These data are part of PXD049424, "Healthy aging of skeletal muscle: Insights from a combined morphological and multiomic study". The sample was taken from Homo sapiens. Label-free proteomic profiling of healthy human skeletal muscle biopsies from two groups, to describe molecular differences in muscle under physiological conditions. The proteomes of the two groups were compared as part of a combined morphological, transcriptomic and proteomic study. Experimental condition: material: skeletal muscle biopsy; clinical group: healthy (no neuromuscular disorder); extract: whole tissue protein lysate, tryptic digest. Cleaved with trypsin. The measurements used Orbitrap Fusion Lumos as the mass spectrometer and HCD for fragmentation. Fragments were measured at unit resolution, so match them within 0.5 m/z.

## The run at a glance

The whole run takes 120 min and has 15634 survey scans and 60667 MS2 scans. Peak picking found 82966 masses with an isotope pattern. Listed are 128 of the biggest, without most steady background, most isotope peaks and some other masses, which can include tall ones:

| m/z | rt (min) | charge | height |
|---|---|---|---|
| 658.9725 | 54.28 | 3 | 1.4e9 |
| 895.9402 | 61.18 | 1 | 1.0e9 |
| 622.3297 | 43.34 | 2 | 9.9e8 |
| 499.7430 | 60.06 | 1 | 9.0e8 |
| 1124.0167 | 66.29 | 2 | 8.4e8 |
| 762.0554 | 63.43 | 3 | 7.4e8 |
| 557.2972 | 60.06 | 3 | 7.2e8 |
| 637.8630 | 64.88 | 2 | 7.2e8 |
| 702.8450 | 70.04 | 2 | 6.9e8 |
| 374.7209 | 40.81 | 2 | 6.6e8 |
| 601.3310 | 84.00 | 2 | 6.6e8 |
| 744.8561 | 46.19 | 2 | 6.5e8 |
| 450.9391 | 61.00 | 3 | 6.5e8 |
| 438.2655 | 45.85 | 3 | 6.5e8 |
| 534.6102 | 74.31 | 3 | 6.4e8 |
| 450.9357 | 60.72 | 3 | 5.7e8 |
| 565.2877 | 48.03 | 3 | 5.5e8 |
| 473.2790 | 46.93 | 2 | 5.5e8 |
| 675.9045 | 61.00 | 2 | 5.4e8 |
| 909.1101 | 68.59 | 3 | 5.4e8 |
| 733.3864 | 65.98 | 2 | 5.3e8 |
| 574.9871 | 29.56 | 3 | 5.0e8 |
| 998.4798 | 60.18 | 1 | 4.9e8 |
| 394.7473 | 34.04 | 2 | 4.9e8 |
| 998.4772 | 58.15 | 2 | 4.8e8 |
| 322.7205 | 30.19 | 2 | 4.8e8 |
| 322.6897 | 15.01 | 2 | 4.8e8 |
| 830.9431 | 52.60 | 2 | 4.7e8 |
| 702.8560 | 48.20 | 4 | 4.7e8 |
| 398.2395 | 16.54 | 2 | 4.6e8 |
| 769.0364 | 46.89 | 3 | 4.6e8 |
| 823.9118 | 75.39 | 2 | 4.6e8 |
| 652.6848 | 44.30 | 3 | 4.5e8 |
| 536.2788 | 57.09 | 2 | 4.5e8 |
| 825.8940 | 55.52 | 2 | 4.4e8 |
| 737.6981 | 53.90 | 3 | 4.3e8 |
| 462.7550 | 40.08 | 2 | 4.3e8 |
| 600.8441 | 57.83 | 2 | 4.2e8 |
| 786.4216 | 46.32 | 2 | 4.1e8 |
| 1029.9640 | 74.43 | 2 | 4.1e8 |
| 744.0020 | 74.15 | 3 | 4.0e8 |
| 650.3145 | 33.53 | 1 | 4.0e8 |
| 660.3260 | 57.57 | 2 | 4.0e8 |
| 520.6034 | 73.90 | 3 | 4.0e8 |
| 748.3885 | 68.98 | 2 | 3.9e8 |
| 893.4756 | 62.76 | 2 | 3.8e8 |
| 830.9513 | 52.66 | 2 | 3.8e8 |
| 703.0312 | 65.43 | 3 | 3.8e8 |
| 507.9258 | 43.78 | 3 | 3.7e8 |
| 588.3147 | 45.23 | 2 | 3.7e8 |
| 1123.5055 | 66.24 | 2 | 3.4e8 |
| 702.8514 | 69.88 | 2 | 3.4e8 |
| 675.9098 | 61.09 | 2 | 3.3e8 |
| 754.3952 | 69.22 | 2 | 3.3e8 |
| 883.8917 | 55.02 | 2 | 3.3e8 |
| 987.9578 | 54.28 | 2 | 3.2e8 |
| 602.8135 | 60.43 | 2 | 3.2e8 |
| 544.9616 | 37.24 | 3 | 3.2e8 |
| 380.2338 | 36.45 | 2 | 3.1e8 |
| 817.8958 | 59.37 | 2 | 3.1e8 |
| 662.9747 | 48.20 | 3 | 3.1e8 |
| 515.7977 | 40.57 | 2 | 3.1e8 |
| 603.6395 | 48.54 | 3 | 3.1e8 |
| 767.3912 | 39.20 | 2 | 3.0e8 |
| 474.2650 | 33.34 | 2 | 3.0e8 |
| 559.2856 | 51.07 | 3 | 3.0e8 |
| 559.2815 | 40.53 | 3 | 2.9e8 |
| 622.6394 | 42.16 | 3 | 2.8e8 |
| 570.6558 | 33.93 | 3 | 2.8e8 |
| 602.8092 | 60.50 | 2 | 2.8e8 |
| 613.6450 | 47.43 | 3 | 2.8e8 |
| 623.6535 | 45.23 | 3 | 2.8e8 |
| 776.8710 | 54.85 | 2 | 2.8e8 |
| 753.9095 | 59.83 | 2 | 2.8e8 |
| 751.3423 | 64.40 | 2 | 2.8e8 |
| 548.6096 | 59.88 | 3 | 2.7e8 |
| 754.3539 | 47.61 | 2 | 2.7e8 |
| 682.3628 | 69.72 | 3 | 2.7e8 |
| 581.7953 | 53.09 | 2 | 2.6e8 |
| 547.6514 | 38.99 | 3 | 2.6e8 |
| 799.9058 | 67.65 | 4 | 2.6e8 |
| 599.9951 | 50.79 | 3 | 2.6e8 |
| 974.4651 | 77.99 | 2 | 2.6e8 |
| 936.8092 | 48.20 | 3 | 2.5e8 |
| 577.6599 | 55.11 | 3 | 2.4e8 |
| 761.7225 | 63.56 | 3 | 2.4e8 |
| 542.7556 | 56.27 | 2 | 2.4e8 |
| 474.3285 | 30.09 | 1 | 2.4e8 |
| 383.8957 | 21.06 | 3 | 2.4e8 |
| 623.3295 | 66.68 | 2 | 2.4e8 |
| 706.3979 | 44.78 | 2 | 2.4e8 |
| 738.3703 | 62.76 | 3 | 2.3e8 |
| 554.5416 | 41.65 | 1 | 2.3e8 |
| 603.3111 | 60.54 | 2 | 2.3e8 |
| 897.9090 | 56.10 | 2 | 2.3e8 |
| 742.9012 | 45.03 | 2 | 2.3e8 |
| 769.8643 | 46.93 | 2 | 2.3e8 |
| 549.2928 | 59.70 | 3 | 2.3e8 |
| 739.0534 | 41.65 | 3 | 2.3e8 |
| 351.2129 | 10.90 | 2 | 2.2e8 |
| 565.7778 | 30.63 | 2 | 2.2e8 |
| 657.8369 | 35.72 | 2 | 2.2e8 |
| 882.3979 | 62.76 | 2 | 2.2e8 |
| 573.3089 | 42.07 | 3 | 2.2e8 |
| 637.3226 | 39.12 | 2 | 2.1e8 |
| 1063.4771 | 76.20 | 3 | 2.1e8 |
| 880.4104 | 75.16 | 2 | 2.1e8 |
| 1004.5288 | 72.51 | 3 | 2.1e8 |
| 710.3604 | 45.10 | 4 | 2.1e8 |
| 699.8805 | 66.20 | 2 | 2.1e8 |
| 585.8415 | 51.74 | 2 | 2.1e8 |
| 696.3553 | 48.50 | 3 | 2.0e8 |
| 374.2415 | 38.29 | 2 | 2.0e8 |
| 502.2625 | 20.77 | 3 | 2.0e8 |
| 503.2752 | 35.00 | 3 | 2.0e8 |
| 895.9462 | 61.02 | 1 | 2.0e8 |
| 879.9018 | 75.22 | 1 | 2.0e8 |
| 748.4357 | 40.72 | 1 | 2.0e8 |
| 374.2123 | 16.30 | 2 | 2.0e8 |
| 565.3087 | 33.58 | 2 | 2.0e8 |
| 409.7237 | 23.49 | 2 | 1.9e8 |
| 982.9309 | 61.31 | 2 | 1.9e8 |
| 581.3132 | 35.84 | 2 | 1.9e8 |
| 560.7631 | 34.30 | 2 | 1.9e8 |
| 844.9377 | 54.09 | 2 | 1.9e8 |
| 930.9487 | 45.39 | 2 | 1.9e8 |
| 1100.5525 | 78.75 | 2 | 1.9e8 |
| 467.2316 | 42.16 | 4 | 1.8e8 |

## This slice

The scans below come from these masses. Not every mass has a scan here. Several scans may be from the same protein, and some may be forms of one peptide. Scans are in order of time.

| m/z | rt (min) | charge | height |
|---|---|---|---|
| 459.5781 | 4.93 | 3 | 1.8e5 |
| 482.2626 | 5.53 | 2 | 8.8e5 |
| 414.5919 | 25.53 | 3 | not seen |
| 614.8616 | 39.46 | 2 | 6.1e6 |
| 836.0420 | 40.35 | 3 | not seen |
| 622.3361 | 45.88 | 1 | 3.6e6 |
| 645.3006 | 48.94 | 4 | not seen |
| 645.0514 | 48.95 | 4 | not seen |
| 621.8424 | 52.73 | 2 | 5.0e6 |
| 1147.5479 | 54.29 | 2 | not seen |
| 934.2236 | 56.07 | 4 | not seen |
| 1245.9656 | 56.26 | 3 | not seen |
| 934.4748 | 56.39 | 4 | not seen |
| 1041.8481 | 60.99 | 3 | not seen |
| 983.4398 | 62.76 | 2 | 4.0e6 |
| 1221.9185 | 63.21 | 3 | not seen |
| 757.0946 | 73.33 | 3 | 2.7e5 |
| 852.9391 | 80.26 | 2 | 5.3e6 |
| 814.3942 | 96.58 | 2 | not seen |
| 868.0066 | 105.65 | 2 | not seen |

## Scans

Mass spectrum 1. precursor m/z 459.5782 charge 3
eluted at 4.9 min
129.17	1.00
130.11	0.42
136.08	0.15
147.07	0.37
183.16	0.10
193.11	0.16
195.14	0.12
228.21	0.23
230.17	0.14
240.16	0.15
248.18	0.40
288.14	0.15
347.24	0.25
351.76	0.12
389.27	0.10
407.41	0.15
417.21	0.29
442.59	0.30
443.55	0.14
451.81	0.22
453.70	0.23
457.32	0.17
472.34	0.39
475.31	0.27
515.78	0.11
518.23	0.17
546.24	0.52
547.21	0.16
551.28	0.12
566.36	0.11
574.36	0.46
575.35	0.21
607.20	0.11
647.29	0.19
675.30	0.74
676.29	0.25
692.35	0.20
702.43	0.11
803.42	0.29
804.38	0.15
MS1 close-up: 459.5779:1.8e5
Ion assignments:
a1: 129.17
b5: 675.30
b4: 546.24
y5: 574.36
y2: 248.18
y1: 147.07
b6: 803.42
b3: 417.21
y4: 475.31
y3: 347.24
b5 13C: 676.29
precursor-H2O+++: 453.70
b7++: 451.81
y5 13C: 575.35
a4: 518.23
y4-H2O: 457.32
b4 13C: 547.21
b2: 288.14
b6 13C: 804.38
y2-H2O: 230.17
y6++: 351.76
y6: 702.43
b8++: 515.78
a3: 389.27
Top hit: RMEEEKVQVTK, 0.99

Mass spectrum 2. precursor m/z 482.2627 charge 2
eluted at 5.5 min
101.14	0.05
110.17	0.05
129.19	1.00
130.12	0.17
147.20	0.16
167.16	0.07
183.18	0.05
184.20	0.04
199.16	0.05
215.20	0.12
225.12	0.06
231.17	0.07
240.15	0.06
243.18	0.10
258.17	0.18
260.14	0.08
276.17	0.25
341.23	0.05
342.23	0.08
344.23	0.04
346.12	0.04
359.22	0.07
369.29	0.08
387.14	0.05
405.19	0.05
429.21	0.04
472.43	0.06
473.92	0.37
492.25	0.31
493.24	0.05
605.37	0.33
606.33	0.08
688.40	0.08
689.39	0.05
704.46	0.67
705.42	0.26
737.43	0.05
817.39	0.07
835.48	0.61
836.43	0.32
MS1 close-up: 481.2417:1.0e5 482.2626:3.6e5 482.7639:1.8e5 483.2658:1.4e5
Ion assignments:
y1-H2O: 129.19
y6: 704.46
y7: 835.48
y5: 605.37
y7 13C: 836.43
y4: 492.25
y6 13C: 705.42
y2: 276.17
y2-H2O: 258.17
y1: 147.20
b2-NH3: 243.18
b6: 688.40
y5 13C: 606.33
b3-NH3: 342.23
b2: 260.14
b3: 359.22
b4: 472.43
y4 13C: 493.24
a1: 101.14
y3: 405.19
y3-H2O: 387.14
b3-H2O: 341.23
Top hit: KMVISEEK, 0.99

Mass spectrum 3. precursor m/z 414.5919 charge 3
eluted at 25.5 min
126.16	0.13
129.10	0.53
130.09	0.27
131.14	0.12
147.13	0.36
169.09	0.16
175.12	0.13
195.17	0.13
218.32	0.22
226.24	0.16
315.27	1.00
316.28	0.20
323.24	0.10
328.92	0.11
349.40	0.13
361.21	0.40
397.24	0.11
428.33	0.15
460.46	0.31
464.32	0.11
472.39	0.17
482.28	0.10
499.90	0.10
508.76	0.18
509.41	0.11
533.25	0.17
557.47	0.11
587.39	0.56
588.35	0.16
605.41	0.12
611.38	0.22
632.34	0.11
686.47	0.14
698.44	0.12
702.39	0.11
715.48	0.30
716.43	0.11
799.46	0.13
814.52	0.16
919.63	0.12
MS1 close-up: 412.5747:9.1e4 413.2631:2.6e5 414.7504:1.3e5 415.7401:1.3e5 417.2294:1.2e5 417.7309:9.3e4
Ion assignments:
y3: 315.27
y1-H2O: 129.10
y1: 147.13
y9++: 460.46
y2: 218.32
y10++: 508.76
b8: 814.52
b2: 226.24
y4: 428.33
y9: 919.63
y11++: 557.47
b9++: 464.32
b3: 323.24
y10-H2O++: 499.90
Top hit: KPPPPT(-h2o)TLIPAK, 0.45; alternatively KPPPPTT(-h2o)LIPAK, 0.40

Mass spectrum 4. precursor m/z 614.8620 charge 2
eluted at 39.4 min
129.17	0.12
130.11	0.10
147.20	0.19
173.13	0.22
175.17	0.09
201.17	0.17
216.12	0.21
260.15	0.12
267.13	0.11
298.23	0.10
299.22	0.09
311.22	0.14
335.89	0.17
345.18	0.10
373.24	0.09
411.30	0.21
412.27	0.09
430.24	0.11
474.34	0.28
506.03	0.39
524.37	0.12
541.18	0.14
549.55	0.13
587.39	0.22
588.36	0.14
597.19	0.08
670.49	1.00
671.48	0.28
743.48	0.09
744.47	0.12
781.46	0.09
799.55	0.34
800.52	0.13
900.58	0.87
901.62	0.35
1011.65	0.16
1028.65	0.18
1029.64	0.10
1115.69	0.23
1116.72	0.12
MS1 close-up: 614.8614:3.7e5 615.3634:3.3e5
Ion assignments:
y6: 670.49
y8: 900.58
y9-H2O++: 506.03
y8 13C: 901.62
y7: 799.55
y6 13C: 671.48
y4: 474.34
y10: 1115.69
a2: 173.13
y1: 147.20
y9: 1028.65
y6++: 335.89
b2: 201.17
y9-NH3: 1011.65
b3-H2O: 311.22
y7 13C: 800.52
y10-H2O++: 549.55
y1-H2O: 129.17
y2: 260.15
y10 13C: 1116.72
b4: 430.24
y9 13C: 1029.64
y3: 373.24
Top hit: LSQTEPVTLIK, 0.99

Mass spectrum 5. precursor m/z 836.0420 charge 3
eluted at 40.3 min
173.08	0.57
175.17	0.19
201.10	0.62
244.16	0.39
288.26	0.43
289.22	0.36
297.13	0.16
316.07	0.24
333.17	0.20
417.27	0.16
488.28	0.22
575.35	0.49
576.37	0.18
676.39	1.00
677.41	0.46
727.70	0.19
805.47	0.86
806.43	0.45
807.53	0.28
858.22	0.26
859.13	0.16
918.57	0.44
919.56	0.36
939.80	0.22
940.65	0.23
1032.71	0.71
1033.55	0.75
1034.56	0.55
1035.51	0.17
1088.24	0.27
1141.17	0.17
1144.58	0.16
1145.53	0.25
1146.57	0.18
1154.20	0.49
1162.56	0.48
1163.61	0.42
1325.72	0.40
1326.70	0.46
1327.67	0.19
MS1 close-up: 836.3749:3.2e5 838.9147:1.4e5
Ion assignments:
y6: 676.39
y7: 805.47
y9: 1033.55
b2: 201.10
a2: 173.08
y9 13C: 1034.56
y5: 575.35
y10: 1162.56
y6 13C: 677.41
y7 13C: 806.43
y8: 918.57
y2: 288.26
y10 13C: 1163.61
y11: 1325.72
y14++: 858.22
y10-NH3: 1145.53
b3: 316.07
y15++: 939.80
y4: 488.28
y12++: 727.70
y1: 175.17
y10-NH3 13C: 1146.57
y5 13C: 576.37
y10-H2O or y19-H2O++: 1144.58
y3: 417.27
Top hit: AEDQGQYTC(cam)KYEDLETSAELR, 0.99

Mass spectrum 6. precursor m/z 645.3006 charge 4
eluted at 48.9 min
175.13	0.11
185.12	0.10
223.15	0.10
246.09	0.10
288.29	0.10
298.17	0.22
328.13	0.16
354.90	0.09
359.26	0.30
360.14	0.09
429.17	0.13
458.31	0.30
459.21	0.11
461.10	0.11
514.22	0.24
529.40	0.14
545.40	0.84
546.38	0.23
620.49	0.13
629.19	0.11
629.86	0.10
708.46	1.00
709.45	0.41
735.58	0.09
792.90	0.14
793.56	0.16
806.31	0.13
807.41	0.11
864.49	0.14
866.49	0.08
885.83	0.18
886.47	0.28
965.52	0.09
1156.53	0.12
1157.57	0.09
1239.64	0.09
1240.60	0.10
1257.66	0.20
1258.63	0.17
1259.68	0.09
Ion assignments:
y6: 708.46
y5: 545.40
y6 13C: 709.45
y3: 359.26
y4: 458.31
y5 13C: 546.38
b2: 298.17
b10: 1257.66
b15++: 885.83
b10 13C: 1258.63
y8: 864.49
b8++: 529.40
b13++: 792.90
b6: 806.31
b9: 1156.53
y4 13C: 459.21
y1: 175.13
b3: 461.10
y17+++ or b10++: 629.19
b10-NH3: 1240.60
y2: 246.09
b12++: 735.58
b10-H2O: 1239.64
y3 13C: 360.14
y6++: 354.90
b9 13C: 1157.57
Top hit: C(cam)HYMTIHNVTPDDEGVYSVIAR with an M+1 precursor, 0.90

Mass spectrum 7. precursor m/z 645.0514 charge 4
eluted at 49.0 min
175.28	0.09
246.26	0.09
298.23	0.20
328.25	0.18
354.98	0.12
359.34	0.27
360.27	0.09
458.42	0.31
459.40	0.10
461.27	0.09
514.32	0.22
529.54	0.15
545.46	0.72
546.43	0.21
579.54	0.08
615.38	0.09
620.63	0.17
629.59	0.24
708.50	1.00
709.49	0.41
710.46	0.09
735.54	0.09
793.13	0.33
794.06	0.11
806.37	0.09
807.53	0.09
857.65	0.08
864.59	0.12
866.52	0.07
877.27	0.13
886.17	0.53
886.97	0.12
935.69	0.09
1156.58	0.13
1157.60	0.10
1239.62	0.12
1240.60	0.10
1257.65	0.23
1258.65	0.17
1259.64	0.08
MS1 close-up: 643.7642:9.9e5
Ion assignments:
y6: 708.50
y5: 545.46
b15++: 886.17
y6 13C: 709.49
b13++: 793.13
y4: 458.42
y3: 359.34
b10++: 629.59
b10: 1257.65
y5 13C: 546.43
b2: 298.23
b10 13C: 1258.65
b8++: 529.54
b9: 1156.58
b10-H2O: 1239.62
y6++: 354.98
y8: 864.59
y4 13C: 459.40
b9 13C: 1157.60
y1: 175.28
b3: 461.27
y3 13C: 360.27
b16++: 935.69
y2: 246.26
y7: 807.53
b12++: 735.54
b6: 806.37
b14++: 857.65
Top hit: C(cam)HYMTIHNVTPDDEGVYSVIAR, 0.99

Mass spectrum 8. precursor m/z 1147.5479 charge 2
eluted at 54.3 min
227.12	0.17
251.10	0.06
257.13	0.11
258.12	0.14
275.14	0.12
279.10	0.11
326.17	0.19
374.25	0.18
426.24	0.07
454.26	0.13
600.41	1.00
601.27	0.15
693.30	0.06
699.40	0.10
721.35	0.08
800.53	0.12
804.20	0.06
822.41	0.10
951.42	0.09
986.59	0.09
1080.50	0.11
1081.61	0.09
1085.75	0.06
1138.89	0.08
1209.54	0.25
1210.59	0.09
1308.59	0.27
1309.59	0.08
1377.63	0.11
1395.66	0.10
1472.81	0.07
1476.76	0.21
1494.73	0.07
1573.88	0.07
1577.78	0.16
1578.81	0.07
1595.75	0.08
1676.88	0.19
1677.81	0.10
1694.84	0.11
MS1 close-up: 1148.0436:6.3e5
Ion assignments:
y5: 600.41
b11: 1308.59
b10: 1209.54
b13-H2O: 1476.76
b15-H2O: 1676.88
y3: 374.25
b14-H2O: 1577.78
y5 13C: 601.27
y2-NH3: 258.12
y2: 275.14
y7: 800.53
y2-H2O: 257.13
b2: 279.10
b9: 1080.50
b12-H2O: 1377.63
b15: 1694.84
b15-H2O 13C: 1677.81
y6: 699.40
b12: 1395.66
b7: 822.41
b10 13C: 1210.59
b8: 951.42
b9 13C: 1081.61
y9: 986.59
precursor-H2O++: 1138.89
b11 13C: 1309.59
b14: 1595.75
b6: 721.35
b14-H2O 13C: 1578.81
y13: 1472.81
y14: 1573.88
b13: 1494.73
b3: 426.24
y10: 1085.75
a2: 251.10
a6: 693.30
Top hit: MFFASHTEEEVSVTVPEVQK, 0.90

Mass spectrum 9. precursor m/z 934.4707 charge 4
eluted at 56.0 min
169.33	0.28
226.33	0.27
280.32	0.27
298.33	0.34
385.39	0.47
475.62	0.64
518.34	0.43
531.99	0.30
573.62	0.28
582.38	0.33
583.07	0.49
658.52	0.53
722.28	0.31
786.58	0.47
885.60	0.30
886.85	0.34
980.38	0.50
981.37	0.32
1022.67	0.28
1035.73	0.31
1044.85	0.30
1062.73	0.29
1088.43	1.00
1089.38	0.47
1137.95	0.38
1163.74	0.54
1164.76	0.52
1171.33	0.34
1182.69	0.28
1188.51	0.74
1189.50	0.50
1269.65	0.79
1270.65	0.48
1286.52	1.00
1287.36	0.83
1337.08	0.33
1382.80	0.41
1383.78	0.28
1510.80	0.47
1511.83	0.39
Ion assignments:
y23++: 1286.52
y19++: 1088.43
y11: 1269.65
y21++: 1188.51
b8++: 475.62
b10: 1163.74
y6: 658.52
y17++: 980.38
y11 13C: 1270.65
y3: 385.39
y7: 786.58
y12: 1382.80
y13: 1511.83
y20++: 1137.95
b10++: 582.38
y24++: 1337.08
y8: 885.60
b9++: 531.99
b9: 1062.73
b10-H2O++: 573.62
y12 13C: 1383.78
y9: 1022.67
y10: 1182.69
b2: 226.33
Top hit: KPPVFDQHLTPVTVSEGEYVQ(deam)LSC(cam)HVQGSEPIR, 0.65; alternatively KPPVFDQHLTPVTVSEGEYVQLSC(cam)HVQGSEPIR with an M+1 precursor, 0.20

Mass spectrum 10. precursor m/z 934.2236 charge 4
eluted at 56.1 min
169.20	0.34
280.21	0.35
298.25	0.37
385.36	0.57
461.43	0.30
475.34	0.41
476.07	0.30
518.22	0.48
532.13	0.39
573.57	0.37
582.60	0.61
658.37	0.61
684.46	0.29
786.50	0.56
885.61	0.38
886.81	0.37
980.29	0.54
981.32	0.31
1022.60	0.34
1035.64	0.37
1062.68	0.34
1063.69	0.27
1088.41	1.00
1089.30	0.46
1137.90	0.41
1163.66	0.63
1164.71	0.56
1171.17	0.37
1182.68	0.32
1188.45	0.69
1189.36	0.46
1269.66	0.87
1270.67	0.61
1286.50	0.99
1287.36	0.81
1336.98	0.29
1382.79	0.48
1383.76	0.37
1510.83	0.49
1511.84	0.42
Ion assignments:
y19++: 1088.41
y23++: 1286.50
y11: 1269.66
y21++: 1188.45
b10: 1163.66
y6: 658.37
b10++: 582.60
y11 13C: 1270.67
y3: 385.36
y7: 786.50
b10 13C: 1164.71
y17++: 980.29
y13: 1510.83
y12: 1382.79
y13 13C: 1511.84
y20++: 1137.90
b8++: 475.34
b9++: 532.13
y8: 885.61
y12 13C: 1383.76
y9: 1022.60
b9: 1062.68
y10: 1182.68
y24++: 1336.98
b6: 684.46
b9 13C: 1063.69
Top hit: KPPVFDQHLTPVTVSEGEYVQLSC(cam)HVQGSEPIR, 0.99

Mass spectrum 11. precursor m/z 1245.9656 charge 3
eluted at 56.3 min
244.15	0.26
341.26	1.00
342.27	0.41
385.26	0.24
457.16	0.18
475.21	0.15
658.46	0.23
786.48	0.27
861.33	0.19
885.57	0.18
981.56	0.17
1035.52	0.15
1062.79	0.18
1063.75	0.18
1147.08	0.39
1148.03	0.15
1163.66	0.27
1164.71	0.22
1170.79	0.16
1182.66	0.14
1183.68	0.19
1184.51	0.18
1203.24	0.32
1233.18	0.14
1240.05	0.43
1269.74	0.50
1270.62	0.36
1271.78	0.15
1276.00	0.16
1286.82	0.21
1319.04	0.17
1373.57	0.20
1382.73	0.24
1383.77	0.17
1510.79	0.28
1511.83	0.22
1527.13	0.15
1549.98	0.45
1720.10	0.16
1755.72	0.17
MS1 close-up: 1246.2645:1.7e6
Ion assignments:
y11: 1269.74
y11 13C: 1270.62
y13: 1510.79
y7: 786.48
b10: 1163.66
y3: 385.26
y12: 1382.73
y6: 658.46
y13 13C: 1511.83
b10 13C: 1164.71
y8: 885.57
b9 or b19++: 1062.79
y12 13C: 1383.77
b18++: 981.56
b8++: 475.21
y18-H2O++: 1035.52
b22++: 1233.18
y10: 1182.66
Top hit: KPPVFDQHLTPVTVSEGEYVQLSC(cam)HVQGSEPIR with an M+2 precursor, 0.90

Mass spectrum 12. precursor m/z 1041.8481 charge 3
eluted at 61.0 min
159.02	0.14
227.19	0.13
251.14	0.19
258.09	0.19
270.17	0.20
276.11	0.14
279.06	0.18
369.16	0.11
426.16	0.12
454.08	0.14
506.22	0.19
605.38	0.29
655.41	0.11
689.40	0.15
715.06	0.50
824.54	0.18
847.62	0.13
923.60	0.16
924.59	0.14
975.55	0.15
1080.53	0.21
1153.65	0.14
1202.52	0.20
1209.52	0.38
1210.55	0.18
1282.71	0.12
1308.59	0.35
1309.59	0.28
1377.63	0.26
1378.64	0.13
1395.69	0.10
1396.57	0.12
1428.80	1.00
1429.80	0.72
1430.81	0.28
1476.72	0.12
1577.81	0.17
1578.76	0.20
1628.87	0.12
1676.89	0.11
Ion assignments:
y12: 1428.80
y12 13C: 1429.80
y12++: 715.06
b10: 1209.52
b11: 1308.59
y5: 605.38
b11 13C: 1309.59
b12-H2O: 1377.63
b9: 1080.53
b14-H2O 13C: 1578.76
a2: 251.14
y2-H2O: 258.09
y4: 506.22
b2: 279.06
b10 13C: 1210.55
b14-H2O: 1577.81
y8: 975.55
y2: 276.11
b12-H2O 13C: 1378.64
b13-H2O: 1476.72
b3: 426.16
y14: 1628.87
b12: 1395.69
Top hit: MFFASHTEEEVSVTVPEVQKEIVTEEK with an M+1 precursor, 0.90

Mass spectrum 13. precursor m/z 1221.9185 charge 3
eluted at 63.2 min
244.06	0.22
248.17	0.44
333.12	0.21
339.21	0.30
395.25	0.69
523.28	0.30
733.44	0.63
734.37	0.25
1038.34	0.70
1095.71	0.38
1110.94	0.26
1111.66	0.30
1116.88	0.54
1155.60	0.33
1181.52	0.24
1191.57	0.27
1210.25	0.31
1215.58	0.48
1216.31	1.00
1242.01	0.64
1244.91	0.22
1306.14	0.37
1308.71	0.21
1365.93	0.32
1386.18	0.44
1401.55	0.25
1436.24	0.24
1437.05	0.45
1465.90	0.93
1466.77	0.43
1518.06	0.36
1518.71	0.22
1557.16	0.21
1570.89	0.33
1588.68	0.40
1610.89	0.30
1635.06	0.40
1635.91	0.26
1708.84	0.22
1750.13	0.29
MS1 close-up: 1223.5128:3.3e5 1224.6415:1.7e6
Ion assignments:
b25++: 1465.90
y18++: 1038.34
y3: 395.25
y21++: 1242.01
y6: 733.44
y28+++: 1116.88
precursor-H2O+++: 1215.58
y2: 248.17
y23++: 1386.18
b28++: 1635.06
b13: 1588.68
y19++: 1095.71
y22++: 1306.14
y25++: 1518.06
b27++: 1570.89
b23++: 1365.93
y4: 523.28
b30-H2O++ or b30-NH3++: 1750.13
y28-H2O+++ or y28-NH3+++: 1110.94
y6 13C: 734.37
b24++: 1401.55
y24++: 1436.24
b10: 1181.52
b21++: 1244.91
Top hit: AEDQGQYTC(cam)KYEDLETSAELRIEAEPIQFTK with an M+1 precursor, 0.80; alternatively AEDQGQYTC(cam)KYEDLETSAELRIEAEPIQ(deam)FTK, 0.05

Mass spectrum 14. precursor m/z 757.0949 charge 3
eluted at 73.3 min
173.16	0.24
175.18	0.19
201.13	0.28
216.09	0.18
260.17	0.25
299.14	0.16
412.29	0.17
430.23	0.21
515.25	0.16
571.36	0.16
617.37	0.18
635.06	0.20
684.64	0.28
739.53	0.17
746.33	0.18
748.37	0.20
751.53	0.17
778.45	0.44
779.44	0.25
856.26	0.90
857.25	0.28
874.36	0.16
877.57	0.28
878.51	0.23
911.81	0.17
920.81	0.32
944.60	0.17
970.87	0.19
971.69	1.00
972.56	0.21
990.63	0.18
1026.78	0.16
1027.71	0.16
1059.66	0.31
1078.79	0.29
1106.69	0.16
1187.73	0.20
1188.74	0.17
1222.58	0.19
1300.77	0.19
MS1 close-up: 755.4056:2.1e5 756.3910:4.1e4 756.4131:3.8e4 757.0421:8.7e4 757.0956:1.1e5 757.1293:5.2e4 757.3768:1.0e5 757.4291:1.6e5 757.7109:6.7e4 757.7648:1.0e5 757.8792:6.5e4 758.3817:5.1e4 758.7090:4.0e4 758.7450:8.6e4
Against scan 4, this peptide measures about 1040.55 Da heavier. Shared peaks include that scan's b2, b4 and y2. Moved by the same mass, divided by the ion's charge: that scan's y1 to 1187.73 (y10 here), y6++ to 856.26 (y15++ here).
Ion assignments:
y15++: 856.26
y16++: 920.81
y9: 1059.66
y19++: 1078.79
b2: 201.13
y2: 260.17
a2: 173.16
b4: 430.23
y10: 1187.73
y11: 1300.77
y17++: 970.87
y10 13C: 1188.74
y8: 944.60
b4-H2O: 412.29
y5-NH3 or y15+++: 571.36
Top hit: LSQTEPVTLIKDIENQTVLK, 0.99

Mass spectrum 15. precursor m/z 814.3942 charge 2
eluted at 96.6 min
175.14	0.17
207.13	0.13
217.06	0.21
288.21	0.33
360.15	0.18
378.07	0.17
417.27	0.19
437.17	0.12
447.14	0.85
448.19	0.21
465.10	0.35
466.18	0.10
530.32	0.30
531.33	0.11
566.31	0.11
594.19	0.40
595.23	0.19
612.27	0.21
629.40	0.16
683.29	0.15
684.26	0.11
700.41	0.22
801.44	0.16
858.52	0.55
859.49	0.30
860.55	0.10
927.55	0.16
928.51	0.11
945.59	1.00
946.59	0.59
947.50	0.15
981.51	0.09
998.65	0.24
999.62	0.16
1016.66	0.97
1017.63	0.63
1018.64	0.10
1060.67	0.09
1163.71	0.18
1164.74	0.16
Ion assignments:
y9: 945.59
y10: 1016.66
b4-H2O: 447.14
y10 13C: 1017.63
y9 13C: 946.59
y8: 858.52
b5-H2O: 594.19
b4: 465.10
y2: 288.21
y4: 530.32
y8 13C: 859.49
y10-H2O: 998.65
y6: 700.41
b5: 612.27
b4-H2O 13C: 448.19
b5-H2O 13C: 595.23
y3: 417.27
y11: 1163.71
b3-H2O: 360.15
b3: 378.07
y1: 175.14
y9-H2O: 927.55
y11 13C: 1164.74
y5: 629.40
y7: 801.44
y10-H2O 13C: 999.62
b6: 683.29
a4: 437.17
y4 13C: 531.33
b4 13C: 466.18
Top hit: C(pyrocam)SFSFASGTAVLELR, 0.70

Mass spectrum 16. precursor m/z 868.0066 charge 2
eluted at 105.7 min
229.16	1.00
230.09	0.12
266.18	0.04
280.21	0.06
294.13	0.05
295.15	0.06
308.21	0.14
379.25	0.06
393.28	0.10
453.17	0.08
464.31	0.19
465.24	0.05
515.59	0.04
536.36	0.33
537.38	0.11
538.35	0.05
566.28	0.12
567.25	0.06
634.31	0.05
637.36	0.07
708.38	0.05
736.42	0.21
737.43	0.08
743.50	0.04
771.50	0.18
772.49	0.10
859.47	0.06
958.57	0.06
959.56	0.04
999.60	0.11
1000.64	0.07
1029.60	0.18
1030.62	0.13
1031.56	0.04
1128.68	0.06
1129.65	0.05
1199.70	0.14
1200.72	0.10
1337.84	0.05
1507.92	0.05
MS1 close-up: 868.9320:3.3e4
Ion assignments:
y2: 229.16
y5: 536.36
b7: 736.42
b10: 1029.60
b12: 1199.70
b10 13C: 1030.62
y5 13C: 537.38
y10: 999.60
b12 13C: 1200.72
b7 13C: 737.43
y10 13C: 1000.64
b11: 1128.68
a7: 708.38
b11 13C: 1129.65
Top hit: AVPPEEIPPVVAPPIPL, 0.85

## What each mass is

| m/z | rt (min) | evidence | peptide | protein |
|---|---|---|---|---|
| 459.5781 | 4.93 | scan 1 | RMEEEKVQVTK | TTN |
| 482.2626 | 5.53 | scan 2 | KMVISEEK | TTN |
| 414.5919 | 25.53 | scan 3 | KPPPPT(-h2o)TLIPAK (site uncertain) | TTN |
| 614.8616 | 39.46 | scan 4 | LSQTEPVTLIK | TTN |
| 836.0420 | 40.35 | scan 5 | AEDQGQYTC(cam)KYEDLETSAELR | TTN |
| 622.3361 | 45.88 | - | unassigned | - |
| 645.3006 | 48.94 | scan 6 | C(cam)HYMTIHNVTPDDEGVYSVIAR with an M+1 precursor | TTN |
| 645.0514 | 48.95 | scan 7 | C(cam)HYMTIHNVTPDDEGVYSVIAR | TTN |
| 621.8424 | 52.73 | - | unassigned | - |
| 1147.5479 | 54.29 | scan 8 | MFFASHTEEEVSVTVPEVQK | TTN |
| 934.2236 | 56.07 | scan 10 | KPPVFDQHLTPVTVSEGEYVQLSC(cam)HVQGSEPIR | TTN |
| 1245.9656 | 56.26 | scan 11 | KPPVFDQHLTPVTVSEGEYVQLSC(cam)HVQGSEPIR with an M+2 precursor | TTN |
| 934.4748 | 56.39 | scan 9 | KPPVFDQHLTPVTVSEGEYVQ(deam)LSC(cam)HVQGSEPIR (uncertain) | TTN |
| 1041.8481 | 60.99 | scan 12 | MFFASHTEEEVSVTVPEVQKEIVTEEK with an M+1 precursor | TTN |
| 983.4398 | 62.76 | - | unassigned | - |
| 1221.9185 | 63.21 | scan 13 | AEDQGQYTC(cam)KYEDLETSAELRIEAEPIQFTK with an M+1 precursor (uncertain) | TTN |
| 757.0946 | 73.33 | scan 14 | LSQTEPVTLIKDIENQTVLK | TTN |
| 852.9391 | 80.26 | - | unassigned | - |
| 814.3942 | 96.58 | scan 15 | C(pyrocam)SFSFASGTAVLELR (uncertain) | TTN, if the peptide is right |
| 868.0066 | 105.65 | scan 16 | AVPPEEIPPVVAPPIPL | TTN |

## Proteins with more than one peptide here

- Scans 1, 2, 3, 4, 5, 6, 7, 8, 9, 10, 11, 12, 13, 14 and 16: 12 peptides of Titin (TTN, Q8WZ42). These scans cover residues 9271-9303, 9577-9596, 9735-9765, 9814-9835, 9878-9894, 9939-9950, 10122-10132 and 10166-10200 of its 34350 residues. Scan 15 may belong here too.